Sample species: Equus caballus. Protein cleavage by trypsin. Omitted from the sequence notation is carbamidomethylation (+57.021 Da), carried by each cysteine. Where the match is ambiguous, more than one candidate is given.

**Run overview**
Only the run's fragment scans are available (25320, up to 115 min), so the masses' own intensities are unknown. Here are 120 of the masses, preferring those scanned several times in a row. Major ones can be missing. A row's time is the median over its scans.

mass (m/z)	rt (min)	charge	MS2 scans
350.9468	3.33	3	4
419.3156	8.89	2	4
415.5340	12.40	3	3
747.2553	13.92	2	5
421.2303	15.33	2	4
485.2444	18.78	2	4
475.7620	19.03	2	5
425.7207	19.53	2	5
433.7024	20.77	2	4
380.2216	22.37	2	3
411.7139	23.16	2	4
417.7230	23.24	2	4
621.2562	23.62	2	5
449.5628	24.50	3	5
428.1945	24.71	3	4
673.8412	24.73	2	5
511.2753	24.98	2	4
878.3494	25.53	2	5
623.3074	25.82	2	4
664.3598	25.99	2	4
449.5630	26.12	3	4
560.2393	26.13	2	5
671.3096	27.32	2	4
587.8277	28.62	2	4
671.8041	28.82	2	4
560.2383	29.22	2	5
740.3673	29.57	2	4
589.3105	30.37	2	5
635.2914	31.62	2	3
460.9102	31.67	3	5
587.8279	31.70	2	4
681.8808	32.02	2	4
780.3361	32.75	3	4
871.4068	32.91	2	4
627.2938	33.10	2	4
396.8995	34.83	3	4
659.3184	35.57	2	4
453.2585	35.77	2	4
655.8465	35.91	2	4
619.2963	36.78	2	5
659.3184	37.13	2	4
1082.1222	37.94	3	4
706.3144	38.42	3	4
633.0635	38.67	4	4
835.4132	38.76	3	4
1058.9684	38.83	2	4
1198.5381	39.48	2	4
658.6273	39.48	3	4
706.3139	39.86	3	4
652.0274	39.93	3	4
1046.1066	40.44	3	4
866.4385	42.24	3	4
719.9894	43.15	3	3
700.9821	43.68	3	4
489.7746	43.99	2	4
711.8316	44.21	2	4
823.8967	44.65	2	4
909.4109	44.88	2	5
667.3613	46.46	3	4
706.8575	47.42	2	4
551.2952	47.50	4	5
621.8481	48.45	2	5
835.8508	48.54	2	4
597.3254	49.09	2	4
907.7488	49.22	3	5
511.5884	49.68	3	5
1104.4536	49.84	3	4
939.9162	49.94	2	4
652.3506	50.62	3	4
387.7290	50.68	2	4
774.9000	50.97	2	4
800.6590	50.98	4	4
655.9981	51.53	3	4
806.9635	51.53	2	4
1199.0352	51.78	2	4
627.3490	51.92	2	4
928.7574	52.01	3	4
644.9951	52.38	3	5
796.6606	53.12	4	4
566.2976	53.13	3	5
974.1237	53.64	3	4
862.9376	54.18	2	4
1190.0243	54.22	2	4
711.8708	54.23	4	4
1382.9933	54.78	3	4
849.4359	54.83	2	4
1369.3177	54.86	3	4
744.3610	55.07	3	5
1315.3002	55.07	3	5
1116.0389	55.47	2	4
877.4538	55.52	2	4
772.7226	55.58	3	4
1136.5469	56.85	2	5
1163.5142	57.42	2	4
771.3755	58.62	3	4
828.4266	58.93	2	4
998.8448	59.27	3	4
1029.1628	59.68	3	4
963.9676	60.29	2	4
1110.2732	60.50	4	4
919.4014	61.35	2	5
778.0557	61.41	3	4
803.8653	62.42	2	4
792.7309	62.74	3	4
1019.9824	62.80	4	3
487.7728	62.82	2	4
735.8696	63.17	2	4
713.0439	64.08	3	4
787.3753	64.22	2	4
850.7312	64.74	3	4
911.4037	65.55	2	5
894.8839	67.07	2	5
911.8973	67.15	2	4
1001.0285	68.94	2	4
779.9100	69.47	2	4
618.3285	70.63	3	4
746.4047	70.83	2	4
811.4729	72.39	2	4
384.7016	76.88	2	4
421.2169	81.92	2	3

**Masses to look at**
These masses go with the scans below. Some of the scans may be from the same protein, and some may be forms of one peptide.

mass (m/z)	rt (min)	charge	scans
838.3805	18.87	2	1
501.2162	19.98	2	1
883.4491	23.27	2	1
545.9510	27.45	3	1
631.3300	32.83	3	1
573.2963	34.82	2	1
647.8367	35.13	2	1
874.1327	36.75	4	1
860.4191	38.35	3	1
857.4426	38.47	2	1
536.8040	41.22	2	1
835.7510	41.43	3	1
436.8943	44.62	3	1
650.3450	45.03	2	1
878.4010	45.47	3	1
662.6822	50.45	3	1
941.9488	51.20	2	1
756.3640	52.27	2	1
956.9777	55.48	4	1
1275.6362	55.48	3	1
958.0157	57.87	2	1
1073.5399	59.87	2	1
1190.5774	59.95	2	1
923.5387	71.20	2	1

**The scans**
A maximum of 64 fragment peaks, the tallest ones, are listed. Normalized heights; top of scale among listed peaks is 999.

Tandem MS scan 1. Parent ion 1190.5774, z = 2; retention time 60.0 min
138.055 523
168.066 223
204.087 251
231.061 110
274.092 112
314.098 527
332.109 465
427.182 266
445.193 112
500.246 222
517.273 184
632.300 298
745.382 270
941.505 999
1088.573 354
Interpreted peaks:
517.273 y4
632.300 y5
745.382 y6
941.505 y8
1088.573 y9
231.061 b2
332.109 b3
445.193 b4
500.246 y4-NH3
314.098 b3-H2O
427.182 b4-H2O
Suggested sequence: DDTIMATGSEVTAFPVLDQNQK (90%)

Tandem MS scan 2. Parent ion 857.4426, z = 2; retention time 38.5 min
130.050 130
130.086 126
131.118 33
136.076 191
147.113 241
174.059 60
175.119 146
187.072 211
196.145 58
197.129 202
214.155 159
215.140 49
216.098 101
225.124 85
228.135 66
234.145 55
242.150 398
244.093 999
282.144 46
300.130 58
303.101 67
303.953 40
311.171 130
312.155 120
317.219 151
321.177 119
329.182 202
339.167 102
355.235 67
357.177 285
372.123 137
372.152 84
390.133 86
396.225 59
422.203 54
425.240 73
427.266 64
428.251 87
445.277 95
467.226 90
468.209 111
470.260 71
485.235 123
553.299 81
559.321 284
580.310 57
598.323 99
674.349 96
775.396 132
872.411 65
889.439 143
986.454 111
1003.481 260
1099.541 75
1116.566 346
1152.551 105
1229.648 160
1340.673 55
Interpreted peaks:
147.113 y1
317.219 y3
445.277 y4
559.321 y5
674.349 y6
775.396 y7
889.439 y8
1003.481 y9
1116.566 y10
1229.648 y11
244.093 b3
357.177 b4
485.235 b5
598.323 b6
130.086 y1-NH3
427.266 y4-H2O
428.251 y4-NH3
872.411 y8-NH3
986.454 y9-NH3
1099.541 y10-NH3
1340.673 y12-NH3
339.167 b4-H2O
467.226 b5-H2O
468.209 b5-NH3
580.310 b6-H2O
216.098 a3
329.182 a4
187.072 GE internal
214.155 IQ-CO internal
228.135 LN internal
242.150 IQ internal
300.130 NQG internal
355.235 IQI internal
Suggested sequence: GGEIQILNNTDNQGIK (99%)

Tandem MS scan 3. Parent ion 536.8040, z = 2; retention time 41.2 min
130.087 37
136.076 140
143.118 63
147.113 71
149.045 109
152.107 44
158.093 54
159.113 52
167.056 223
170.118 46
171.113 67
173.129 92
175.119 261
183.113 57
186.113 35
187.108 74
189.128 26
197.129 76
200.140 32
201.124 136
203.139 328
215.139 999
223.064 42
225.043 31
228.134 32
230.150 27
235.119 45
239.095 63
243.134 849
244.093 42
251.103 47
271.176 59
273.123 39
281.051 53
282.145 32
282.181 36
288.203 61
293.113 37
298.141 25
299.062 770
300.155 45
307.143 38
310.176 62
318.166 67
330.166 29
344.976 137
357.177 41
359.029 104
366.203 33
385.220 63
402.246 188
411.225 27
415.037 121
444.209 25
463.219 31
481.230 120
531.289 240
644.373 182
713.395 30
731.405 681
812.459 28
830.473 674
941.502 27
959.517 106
Interpreted peaks:
175.119 y1
288.203 y2
402.246 y3
531.289 y4
644.373 y5
731.405 y6
366.203 y6^2
830.473 y7
959.517 y8
243.134 b2
158.093 y1-NH3
271.176 y2-NH3
385.220 y3-NH3
713.395 y6-H2O
812.459 y7-H2O
941.502 y8-H2O
411.225 b4-H2O
215.139 a2
159.113 VS-CO internal
173.129 SI-CO internal
183.113 SI-H2O internal
187.108 VS internal
200.140 NL-CO internal
201.124 SI internal
228.134 NL internal
244.093 EN internal
330.166 SIE internal
357.177 IEN internal
444.209 SIEN internal
Suggested sequence: LEVSIENLR (99%)

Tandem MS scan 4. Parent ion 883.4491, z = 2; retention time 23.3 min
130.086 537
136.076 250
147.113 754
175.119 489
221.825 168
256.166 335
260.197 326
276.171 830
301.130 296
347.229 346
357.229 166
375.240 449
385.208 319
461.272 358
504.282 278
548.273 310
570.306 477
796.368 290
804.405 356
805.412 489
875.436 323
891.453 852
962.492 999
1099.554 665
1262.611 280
Interpreted peaks:
147.113 y1
260.197 y2
347.229 y3
461.272 y4
891.453 y9
962.492 y10
1099.554 y11
1262.611 y12
276.171 b2
375.240 b3
504.282 b4
804.405 b6
875.436 b7
130.086 y1-NH3
357.229 b3-H2O
301.130 YH internal
136.076 Y immonium
Suggested sequence: FKVEYHAGGSTQNSIK (99%)

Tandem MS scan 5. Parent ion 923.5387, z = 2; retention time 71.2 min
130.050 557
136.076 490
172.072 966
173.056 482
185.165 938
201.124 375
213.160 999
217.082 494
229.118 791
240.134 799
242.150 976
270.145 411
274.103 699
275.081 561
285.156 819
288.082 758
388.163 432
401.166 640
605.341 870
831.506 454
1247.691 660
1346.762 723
Interpreted peaks:
605.341 y5
831.506 y7
1247.691 y11
1346.762 y12
213.160 b2
185.165 a2
136.076 Y immonium
Suggested sequence: VLSSIVSSLELLPYGLR (90%)

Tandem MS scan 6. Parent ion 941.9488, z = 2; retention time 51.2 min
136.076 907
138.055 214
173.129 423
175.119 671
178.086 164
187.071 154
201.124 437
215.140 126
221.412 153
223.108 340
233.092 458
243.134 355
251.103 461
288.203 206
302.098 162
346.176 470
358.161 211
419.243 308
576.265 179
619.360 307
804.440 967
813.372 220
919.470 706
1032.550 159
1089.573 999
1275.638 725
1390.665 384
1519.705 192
Interpreted peaks:
175.119 y1
288.203 y2
419.243 y3
619.360 y5
804.440 y7
919.470 y8
1032.550 y9
1089.573 y10
1275.638 y12
1390.665 y13
1519.705 y14
251.103 b2
233.092 b2-H2O
346.176 b3-H2O
223.108 a2
173.129 SL-CO internal
187.071 GE internal
201.124 SL internal
215.140 LE-CO internal
243.134 LE internal
302.098 EDG internal
358.161 LED internal
136.076 Y immonium
Suggested sequence: YSLEDGEGIDGQSLMIR (99%)

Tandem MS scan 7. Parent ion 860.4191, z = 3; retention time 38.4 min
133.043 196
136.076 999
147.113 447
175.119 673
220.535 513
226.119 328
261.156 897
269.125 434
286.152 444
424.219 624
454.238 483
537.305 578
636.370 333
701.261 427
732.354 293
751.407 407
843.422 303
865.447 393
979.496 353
Interpreted peaks:
147.113 y1
261.156 y2
424.219 y3
537.305 y4
636.370 y5
286.152 b2
454.238 b4
751.407 b7
865.447 b8
979.496 b9
269.125 b2-NH3
133.043 C(cam) immonium
136.076 Y immonium
Suggested sequence: ERPAPSLNNTCATSEDSLVLYNK (90%)

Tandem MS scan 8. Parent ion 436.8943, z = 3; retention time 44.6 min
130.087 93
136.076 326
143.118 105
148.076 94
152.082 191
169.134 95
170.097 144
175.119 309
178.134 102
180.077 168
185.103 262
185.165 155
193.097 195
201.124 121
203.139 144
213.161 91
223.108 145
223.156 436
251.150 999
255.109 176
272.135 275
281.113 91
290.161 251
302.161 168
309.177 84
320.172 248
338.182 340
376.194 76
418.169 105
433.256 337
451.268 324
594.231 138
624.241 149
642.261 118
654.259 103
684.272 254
Interpreted peaks: none made
Suggested sequence: not identified

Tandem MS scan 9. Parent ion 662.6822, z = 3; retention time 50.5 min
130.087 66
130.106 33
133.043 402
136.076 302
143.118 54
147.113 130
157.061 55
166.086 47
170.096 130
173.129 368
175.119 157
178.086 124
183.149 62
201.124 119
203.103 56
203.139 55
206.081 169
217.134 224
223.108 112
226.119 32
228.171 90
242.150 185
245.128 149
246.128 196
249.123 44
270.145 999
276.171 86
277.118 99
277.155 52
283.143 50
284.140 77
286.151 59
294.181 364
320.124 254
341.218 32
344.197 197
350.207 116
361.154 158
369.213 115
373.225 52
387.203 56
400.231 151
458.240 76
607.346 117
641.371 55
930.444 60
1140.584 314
Interpreted peaks:
175.119 y1
400.231 y4
641.371 y6
930.444 y8
1140.584 y10
201.124 b2
361.154 b3
286.151 y3-NH3
173.129 a2
226.119 PGA internal
373.225 PFK internal
387.203 LCI internal
133.043 C(cam) immonium
Suggested sequence: SLCIPFKPLCELQPGAR (90%)

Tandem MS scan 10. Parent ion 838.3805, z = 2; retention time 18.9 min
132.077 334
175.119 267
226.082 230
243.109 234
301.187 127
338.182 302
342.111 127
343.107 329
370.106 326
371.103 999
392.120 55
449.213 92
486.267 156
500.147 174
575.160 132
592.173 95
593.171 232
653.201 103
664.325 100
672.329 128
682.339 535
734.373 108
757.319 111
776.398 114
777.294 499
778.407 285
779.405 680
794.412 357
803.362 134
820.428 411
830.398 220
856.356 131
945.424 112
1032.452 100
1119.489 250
Interpreted peaks:
301.187 y3
486.267 y5
672.329 y7
830.398 y9
945.424 y10
1032.452 y11
1119.489 y12
243.109 b2
226.082 b2-NH3
Suggested sequence: NQGSGLSSDGTGEGQGPK (90%)

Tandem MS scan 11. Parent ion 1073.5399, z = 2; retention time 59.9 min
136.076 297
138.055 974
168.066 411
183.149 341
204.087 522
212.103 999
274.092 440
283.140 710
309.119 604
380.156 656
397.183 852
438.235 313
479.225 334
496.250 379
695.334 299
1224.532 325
Interpreted peaks:
438.235 y3
695.334 y5
1224.532 y10
212.103 b2
397.183 b4
496.250 b5
309.119 b3-NH3
380.156 b4-NH3
479.225 b5-NH3
283.140 PNA internal
136.076 Y immonium
Suggested sequence: NPNAVLTLVDDDLAQEYQK (90%)

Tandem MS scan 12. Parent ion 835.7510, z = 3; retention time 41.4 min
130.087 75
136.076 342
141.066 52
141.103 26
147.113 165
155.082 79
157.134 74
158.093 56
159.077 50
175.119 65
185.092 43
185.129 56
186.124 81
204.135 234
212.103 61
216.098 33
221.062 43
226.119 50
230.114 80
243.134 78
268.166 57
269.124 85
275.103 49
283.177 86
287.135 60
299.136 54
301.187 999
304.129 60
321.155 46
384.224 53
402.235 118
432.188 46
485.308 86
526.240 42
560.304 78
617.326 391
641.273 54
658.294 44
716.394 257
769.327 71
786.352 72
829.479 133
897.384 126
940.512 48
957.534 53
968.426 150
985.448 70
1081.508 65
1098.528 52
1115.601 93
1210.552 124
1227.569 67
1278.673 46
Interpreted peaks:
147.113 y1
204.135 y2
301.187 y3
402.235 y4
560.304 y6
617.326 y7
716.394 y8
829.479 y9
957.534 y10
1115.601 y12
1278.673 y13
287.135 b3
658.294 b6
786.352 b7
985.448 b9
1098.528 b10
1227.569 b11
130.087 y1-NH3
186.124 y2-H2O
283.177 y3-H2O
384.224 y4-H2O
940.512 y10-NH3
269.124 b3-H2O
641.273 b6-NH3
769.327 b7-NH3
897.384 b8-NH3
968.426 b9-NH3
1081.508 b10-NH3
1210.552 b11-NH3
158.093 a2
141.066 GT-H2O internal
155.082 PG internal
157.134 AL-CO internal
159.077 GT internal
185.129 AL internal
212.103 TQ-H2O internal
216.098 SQ internal
230.114 TQ internal
243.134 LE internal
136.076 Y immonium
Suggested sequence: QGTFHSQQALEYGTQLVGGTTPGK (99%)

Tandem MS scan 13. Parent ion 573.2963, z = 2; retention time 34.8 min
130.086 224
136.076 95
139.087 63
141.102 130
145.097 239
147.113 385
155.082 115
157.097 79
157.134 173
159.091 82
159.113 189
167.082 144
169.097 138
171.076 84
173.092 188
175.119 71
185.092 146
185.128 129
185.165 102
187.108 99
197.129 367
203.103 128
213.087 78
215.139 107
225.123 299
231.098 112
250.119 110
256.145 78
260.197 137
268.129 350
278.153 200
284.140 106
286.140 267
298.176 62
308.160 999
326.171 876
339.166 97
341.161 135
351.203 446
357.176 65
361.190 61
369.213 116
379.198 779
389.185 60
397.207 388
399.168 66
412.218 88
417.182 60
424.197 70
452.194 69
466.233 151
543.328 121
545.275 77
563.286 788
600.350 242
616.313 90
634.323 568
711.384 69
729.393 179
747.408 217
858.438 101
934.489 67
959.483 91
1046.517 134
Interpreted peaks:
147.113 y1
260.197 y2
543.328 y4
600.350 y5
729.393 y6
858.438 y7
959.483 y8
1046.517 y9
187.108 b2
130.086 y1-NH3
711.384 y6-H2O
169.097 b2-H2O
159.113 a2
159.091 W immonium
Suggested sequence: VSTEEGPWLK (99%)

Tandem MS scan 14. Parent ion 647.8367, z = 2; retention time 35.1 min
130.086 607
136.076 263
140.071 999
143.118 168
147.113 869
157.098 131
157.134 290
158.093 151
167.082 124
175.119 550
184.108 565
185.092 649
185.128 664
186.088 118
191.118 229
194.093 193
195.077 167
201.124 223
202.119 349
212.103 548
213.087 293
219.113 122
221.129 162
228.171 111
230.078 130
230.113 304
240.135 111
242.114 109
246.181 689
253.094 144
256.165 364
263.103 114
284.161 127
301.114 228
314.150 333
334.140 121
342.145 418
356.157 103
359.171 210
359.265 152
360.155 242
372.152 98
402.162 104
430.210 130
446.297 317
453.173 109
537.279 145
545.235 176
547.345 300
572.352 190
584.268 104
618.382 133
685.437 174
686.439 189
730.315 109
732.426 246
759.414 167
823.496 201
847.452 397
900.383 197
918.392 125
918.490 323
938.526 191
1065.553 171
Interpreted peaks:
147.113 y1
246.181 y2
359.265 y3
446.297 y4
547.345 y5
618.382 y6
732.426 y7
847.452 y8
918.490 y9
1065.553 y10
230.113 b2
130.086 y1-NH3
228.171 y2-H2O
212.103 b2-H2O
213.087 b2-NH3
359.171 b3-H2O
360.155 b3-NH3
430.210 b4-H2O
545.235 b5-H2O
730.315 b7-H2O
918.392 b9-H2O
202.119 a2
301.114 ADN internal
334.140 FAD internal
372.152 ADNA internal
402.162 DNAT internal
Suggested sequence: QTFADNATSIVK (99%)

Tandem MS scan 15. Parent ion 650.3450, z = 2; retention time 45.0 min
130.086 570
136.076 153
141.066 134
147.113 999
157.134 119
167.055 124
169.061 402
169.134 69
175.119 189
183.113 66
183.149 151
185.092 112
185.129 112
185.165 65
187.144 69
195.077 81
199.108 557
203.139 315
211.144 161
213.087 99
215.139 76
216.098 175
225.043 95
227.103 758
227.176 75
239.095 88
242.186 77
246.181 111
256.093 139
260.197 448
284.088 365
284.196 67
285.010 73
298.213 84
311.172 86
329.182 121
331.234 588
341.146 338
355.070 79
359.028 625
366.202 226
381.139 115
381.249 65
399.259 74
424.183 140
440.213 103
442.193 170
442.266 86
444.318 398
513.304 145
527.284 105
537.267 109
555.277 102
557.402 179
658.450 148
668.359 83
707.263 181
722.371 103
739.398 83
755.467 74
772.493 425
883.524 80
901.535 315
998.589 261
Interpreted peaks:
147.113 y1
260.197 y2
331.234 y3
444.318 y4
557.402 y5
658.450 y6
772.493 y7
901.535 y8
998.589 y9
130.086 y1-NH3
242.186 y2-H2O
755.467 y7-NH3
883.524 y8-H2O
442.266 y8-H2O^2
169.061 b2-H2O
284.088 b3-H2O
381.139 b4-H2O
157.134 LA-CO internal
185.092 DP-CO internal
185.129 LA internal
187.144 TL-CO internal
199.108 PE-CO internal
213.087 DP internal
215.139 TL internal
216.098 NT internal
227.103 PE internal
227.176 LL internal
298.213 LLA internal
311.172 NTL-H2O internal
329.182 NTL internal
341.146 PEN internal
399.259 TLLA internal
442.193 PENT internal
555.277 PENTL internal
668.359 PENTLL internal
Suggested sequence: EGDPENTLLALK (99%)

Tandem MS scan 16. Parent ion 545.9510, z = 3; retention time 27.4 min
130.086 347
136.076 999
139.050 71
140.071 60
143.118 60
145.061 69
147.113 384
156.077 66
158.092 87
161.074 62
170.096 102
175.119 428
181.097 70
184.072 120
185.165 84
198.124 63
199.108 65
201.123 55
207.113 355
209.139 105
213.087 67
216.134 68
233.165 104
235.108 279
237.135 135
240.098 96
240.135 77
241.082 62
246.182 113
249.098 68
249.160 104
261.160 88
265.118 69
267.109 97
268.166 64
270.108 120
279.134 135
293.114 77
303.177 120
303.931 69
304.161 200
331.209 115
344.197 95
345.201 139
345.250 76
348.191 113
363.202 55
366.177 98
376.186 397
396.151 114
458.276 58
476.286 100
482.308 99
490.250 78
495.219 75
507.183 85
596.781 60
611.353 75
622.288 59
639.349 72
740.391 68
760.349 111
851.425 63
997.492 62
Interpreted peaks:
147.113 y1
246.182 y2
345.250 y3
482.308 y4
611.353 y5
740.391 y6
997.492 y8
216.134 b2
363.202 b3
476.286 b4
639.349 b5
130.086 y1-NH3
851.425 y7-NH3
490.250 y8-H2O^2
198.124 b2-H2O
199.108 b2-NH3
458.276 b4-H2O
376.186 b6-NH3^2
348.191 SFL internal
366.177 EHV internal
396.151 EEH internal
495.219 EEHV internal
136.076 Y immonium
Suggested sequence: KSFLYEQEEHVVK (99%)

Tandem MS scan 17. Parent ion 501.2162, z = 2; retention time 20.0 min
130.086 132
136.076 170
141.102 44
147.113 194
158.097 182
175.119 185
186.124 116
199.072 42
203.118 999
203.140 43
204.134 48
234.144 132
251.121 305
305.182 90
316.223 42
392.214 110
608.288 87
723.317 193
Interpreted peaks:
147.113 y1
234.144 y2
305.182 y3
392.214 y4
608.288 y6
723.317 y7
130.086 y1-NH3
251.121 a2
Suggested sequence: FMDSESASK (99%)

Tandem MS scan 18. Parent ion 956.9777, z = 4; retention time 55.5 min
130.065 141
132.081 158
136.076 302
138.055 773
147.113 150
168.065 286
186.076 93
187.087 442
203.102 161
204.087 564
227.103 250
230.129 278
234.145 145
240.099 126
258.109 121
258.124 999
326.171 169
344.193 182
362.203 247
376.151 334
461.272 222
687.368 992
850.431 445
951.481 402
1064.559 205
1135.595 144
Interpreted peaks:
147.113 y1
234.145 y2
362.203 y3
461.272 y4
687.368 y6
850.431 y7
951.481 y8
1064.559 y9
1135.595 y10
258.124 b2
344.193 y3-H2O
230.129 a2
203.102 TT internal
227.103 PE internal
240.099 EQ-H2O internal
258.109 EQ internal
326.171 PEV internal
376.151 PYD internal
136.076 Y immonium
Suggested sequence: AWVNQLETQTGEASKLPYDVTTEQALTYPEVQSK (90%)

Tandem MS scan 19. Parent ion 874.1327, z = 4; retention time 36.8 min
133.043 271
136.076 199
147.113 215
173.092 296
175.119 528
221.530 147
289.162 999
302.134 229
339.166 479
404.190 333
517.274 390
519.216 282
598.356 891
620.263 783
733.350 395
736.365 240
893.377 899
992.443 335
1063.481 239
Interpreted peaks:
175.119 y1
289.162 y2
404.190 y3
519.216 y4
620.263 y5
733.350 y6
893.377 y7
992.443 y8
1063.481 y9
173.092 b2
302.134 b3
133.043 C(cam) immonium
136.076 Y immonium
Suggested sequence: TAEVHVDAHYYEQNEQPTGTCAVCITDDNR (90%)

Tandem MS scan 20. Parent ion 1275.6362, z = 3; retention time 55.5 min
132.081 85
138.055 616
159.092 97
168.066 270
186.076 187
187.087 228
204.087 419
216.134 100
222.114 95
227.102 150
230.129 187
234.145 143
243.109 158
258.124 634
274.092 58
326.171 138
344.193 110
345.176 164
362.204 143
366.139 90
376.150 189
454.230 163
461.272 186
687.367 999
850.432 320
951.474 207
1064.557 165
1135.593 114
The same neutral mass as scan 18, at another charge and at about the same time. The peaks in common include scan 18's y2, y3, y4, y6, y7, y8, y9 and y10.
Interpreted peaks:
234.145 y2
362.204 y3
461.272 y4
687.367 y6
850.432 y7
951.474 y8
1064.557 y9
1135.593 y10
258.124 b2
216.134 y2-H2O
344.193 y3-H2O
345.176 y3-NH3
230.129 a2
227.102 PE internal
243.109 NQ internal
326.171 PEV internal
376.150 PYD internal
454.230 PEVQ internal
159.092 W immonium
Suggested sequence: AWVNQLETQTGEASKLPYDVTTEQALTYPEVQSK (90%)

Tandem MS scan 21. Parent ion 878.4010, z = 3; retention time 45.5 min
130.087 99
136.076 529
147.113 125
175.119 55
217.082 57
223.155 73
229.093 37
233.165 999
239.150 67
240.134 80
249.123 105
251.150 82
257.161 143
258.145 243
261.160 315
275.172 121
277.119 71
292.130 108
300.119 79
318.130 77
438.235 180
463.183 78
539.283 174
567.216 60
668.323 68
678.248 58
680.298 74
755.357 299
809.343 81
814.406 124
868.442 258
Interpreted peaks:
147.113 y1
275.172 y2
438.235 y3
539.283 y4
668.323 y5
755.357 y6
868.442 y7
261.160 b2
130.087 y1-NH3
257.161 y2-H2O
258.145 y2-NH3
233.165 a2
217.082 SE internal
223.155 HL-CO internal
229.093 NN internal
249.123 FE-CO internal
251.150 HL internal
277.119 FE internal
292.130 YQ internal
300.119 SET-H2O internal
318.130 SET internal
463.183 FEGE internal
136.076 Y immonium
Suggested sequence: LFEGENEHLSSMNNYLSETYQK (90%)

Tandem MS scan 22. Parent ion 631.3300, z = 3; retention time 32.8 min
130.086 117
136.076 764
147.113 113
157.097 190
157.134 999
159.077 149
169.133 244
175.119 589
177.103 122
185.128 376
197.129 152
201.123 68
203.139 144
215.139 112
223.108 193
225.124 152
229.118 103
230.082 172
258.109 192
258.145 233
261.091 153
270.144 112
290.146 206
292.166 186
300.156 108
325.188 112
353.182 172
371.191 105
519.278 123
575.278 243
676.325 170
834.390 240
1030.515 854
Interpreted peaks:
175.119 y1
290.146 y2
575.278 y5
676.325 y6
834.390 y8
1030.515 y10
185.128 b2
325.188 b4-H2O
157.134 a2
157.097 GV internal
159.077 TG internal
169.133 PV-CO internal
197.129 PV internal
201.123 VE-CO internal
215.139 LT internal
229.118 VE internal
258.145 TGV internal
292.166 YK internal
136.076 Y immonium
Suggested sequence: ALTGVEYKPVSATGVEDR (90%)

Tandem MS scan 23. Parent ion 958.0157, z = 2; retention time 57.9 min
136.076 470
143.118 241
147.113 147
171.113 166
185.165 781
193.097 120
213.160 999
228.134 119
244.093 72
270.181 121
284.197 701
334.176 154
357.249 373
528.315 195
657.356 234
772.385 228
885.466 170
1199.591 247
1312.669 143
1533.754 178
Interpreted peaks:
147.113 y1
357.249 y3
528.315 y5
657.356 y6
772.385 y7
885.466 y8
1199.591 y11
1312.669 y12
213.160 b2
284.197 b3
185.165 a2
143.118 VA-CO internal
171.113 VA internal
228.134 IN internal
244.093 NE internal
270.181 VAV internal
334.176 GYI internal
136.076 Y immonium
Suggested sequence: LVAVGYINEAIDEGNPLK (99%)

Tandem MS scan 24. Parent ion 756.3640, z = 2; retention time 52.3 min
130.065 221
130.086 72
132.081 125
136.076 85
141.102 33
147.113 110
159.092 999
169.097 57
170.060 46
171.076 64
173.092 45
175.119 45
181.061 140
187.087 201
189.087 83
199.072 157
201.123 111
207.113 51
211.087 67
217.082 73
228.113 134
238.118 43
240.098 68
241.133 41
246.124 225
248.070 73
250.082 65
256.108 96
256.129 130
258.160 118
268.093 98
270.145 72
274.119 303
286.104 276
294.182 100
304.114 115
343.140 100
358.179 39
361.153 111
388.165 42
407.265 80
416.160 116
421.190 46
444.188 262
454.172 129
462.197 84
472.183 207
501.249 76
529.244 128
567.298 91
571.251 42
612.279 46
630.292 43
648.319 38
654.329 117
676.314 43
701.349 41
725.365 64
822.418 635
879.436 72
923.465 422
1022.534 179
Interpreted peaks:
147.113 y1
294.182 y2
407.265 y3
567.298 y4
654.329 y5
725.365 y6
822.418 y7
923.465 y8
1022.534 y9
217.082 b2
304.114 b3
130.086 y1-NH3
199.072 b2-H2O
286.104 b3-H2O
472.183 b4-H2O
571.251 b5-H2O
189.087 a2
141.102 PA-CO internal
169.097 PA internal
201.123 VT internal
238.118 PAS-H2O internal
246.124 SW-CO internal
248.070 SC internal
256.108 SW-H2O internal
256.129 PAS internal
270.145 TPA internal
274.119 SW internal
343.140 SSW-H2O internal
361.153 SSW internal
416.160 PASC internal
421.190 CLF internal
529.244 PASCL internal
676.314 PASCLF internal
159.092 W immonium
Suggested sequence: ESSWVTPASCLFK (99%)

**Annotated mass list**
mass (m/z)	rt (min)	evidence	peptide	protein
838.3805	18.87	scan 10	NQGSGLSSDGTGEGQGPK	EPRS1
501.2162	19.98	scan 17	FMDSESASK	IQGAP2
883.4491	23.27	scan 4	FKVEYHAGGSTQNSIK	Adenosine kinase (A0A9R1SKR4)
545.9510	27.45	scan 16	KSFLYEQEEHVVK	IQGAP2
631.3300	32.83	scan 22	ALTGVEYKPVSATGVEDR	EPRS1
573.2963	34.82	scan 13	VSTEEGPWLK	IQGAP2
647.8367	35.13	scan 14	QTFADNATSIVK	IQGAP2
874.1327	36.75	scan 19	TAEVHVDAHYYEQNEQPTGTCAVCITDDNR	Adenosine kinase (A0A9R1SKR4)
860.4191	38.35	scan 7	ERPAPSLNNTCATSEDSLVLYNK	EPRS1
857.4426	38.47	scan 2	GGEIQILNNTDNQGIK	IQGAP2
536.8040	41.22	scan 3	LEVSIENLR	IQGAP2
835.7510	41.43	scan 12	QGTFHSQQALEYGTQLVGGTTPGK	Mitochondrial succinyl-CoA ligase (GDP-forming) subunit alpha-like protein (K9K3M7)
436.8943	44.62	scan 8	unlabelled	-
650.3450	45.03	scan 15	EGDPENTLLALK	IQGAP2
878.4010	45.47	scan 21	LFEGENEHLSSMNNYLSETYQK	IQGAP2
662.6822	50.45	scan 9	SLCIPFKPLCELQPGAR	EPRS1
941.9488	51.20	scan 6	YSLEDGEGIDGQSLMIR	IQGAP2
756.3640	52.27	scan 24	ESSWVTPASCLFK	IQGAP2
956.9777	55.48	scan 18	AWVNQLETQTGEASKLPYDVTTEQALTYPEVQSK	IQGAP2
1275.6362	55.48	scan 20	AWVNQLETQTGEASKLPYDVTTEQALTYPEVQSK	IQGAP2
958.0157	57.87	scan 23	LVAVGYINEAIDEGNPLK	IQGAP2
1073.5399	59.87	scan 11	NPNAVLTLVDDDLAQEYQK	IQGAP2
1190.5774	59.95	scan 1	DDTIMATGSEVTAFPVLDQNQK	Adenosine kinase (A0A9R1SKR4)
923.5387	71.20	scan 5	VLSSIVSSLELLPYGLR	IQGAP2

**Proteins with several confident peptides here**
- Scans 1, 4 and 19: 3 peptides of Adenosine kinase (A0A9R1SKR4). These scans cover residues 56-71, 103-132 and 269-290 of its 345 residues.
- Scans 2, 3, 5, 6, 11, 13, 14, 15, 16, 17, 18, 20, 21, 23 and 24: 14 peptides of IQ motif containing GTPase activating protein 2 (IQGAP2, F6V6L8). These scans cover residues 237-255, 314-325, 452-469, 504-512, 592-601, 618-630, 683-695, 714-725, 856-871, 1009-1051, 1057-1073, 1152-1173 and 1285-1301 of its 1574 residues.
- Scans 7, 9, 10 and 22: 4 peptides of Bifunctional glutamate/proline--tRNA ligase (EPRS1, A0A3Q2LSB2). These scans cover residues 741-763, 951-968, 999-1016 and 1485-1501 of its 1519 residues.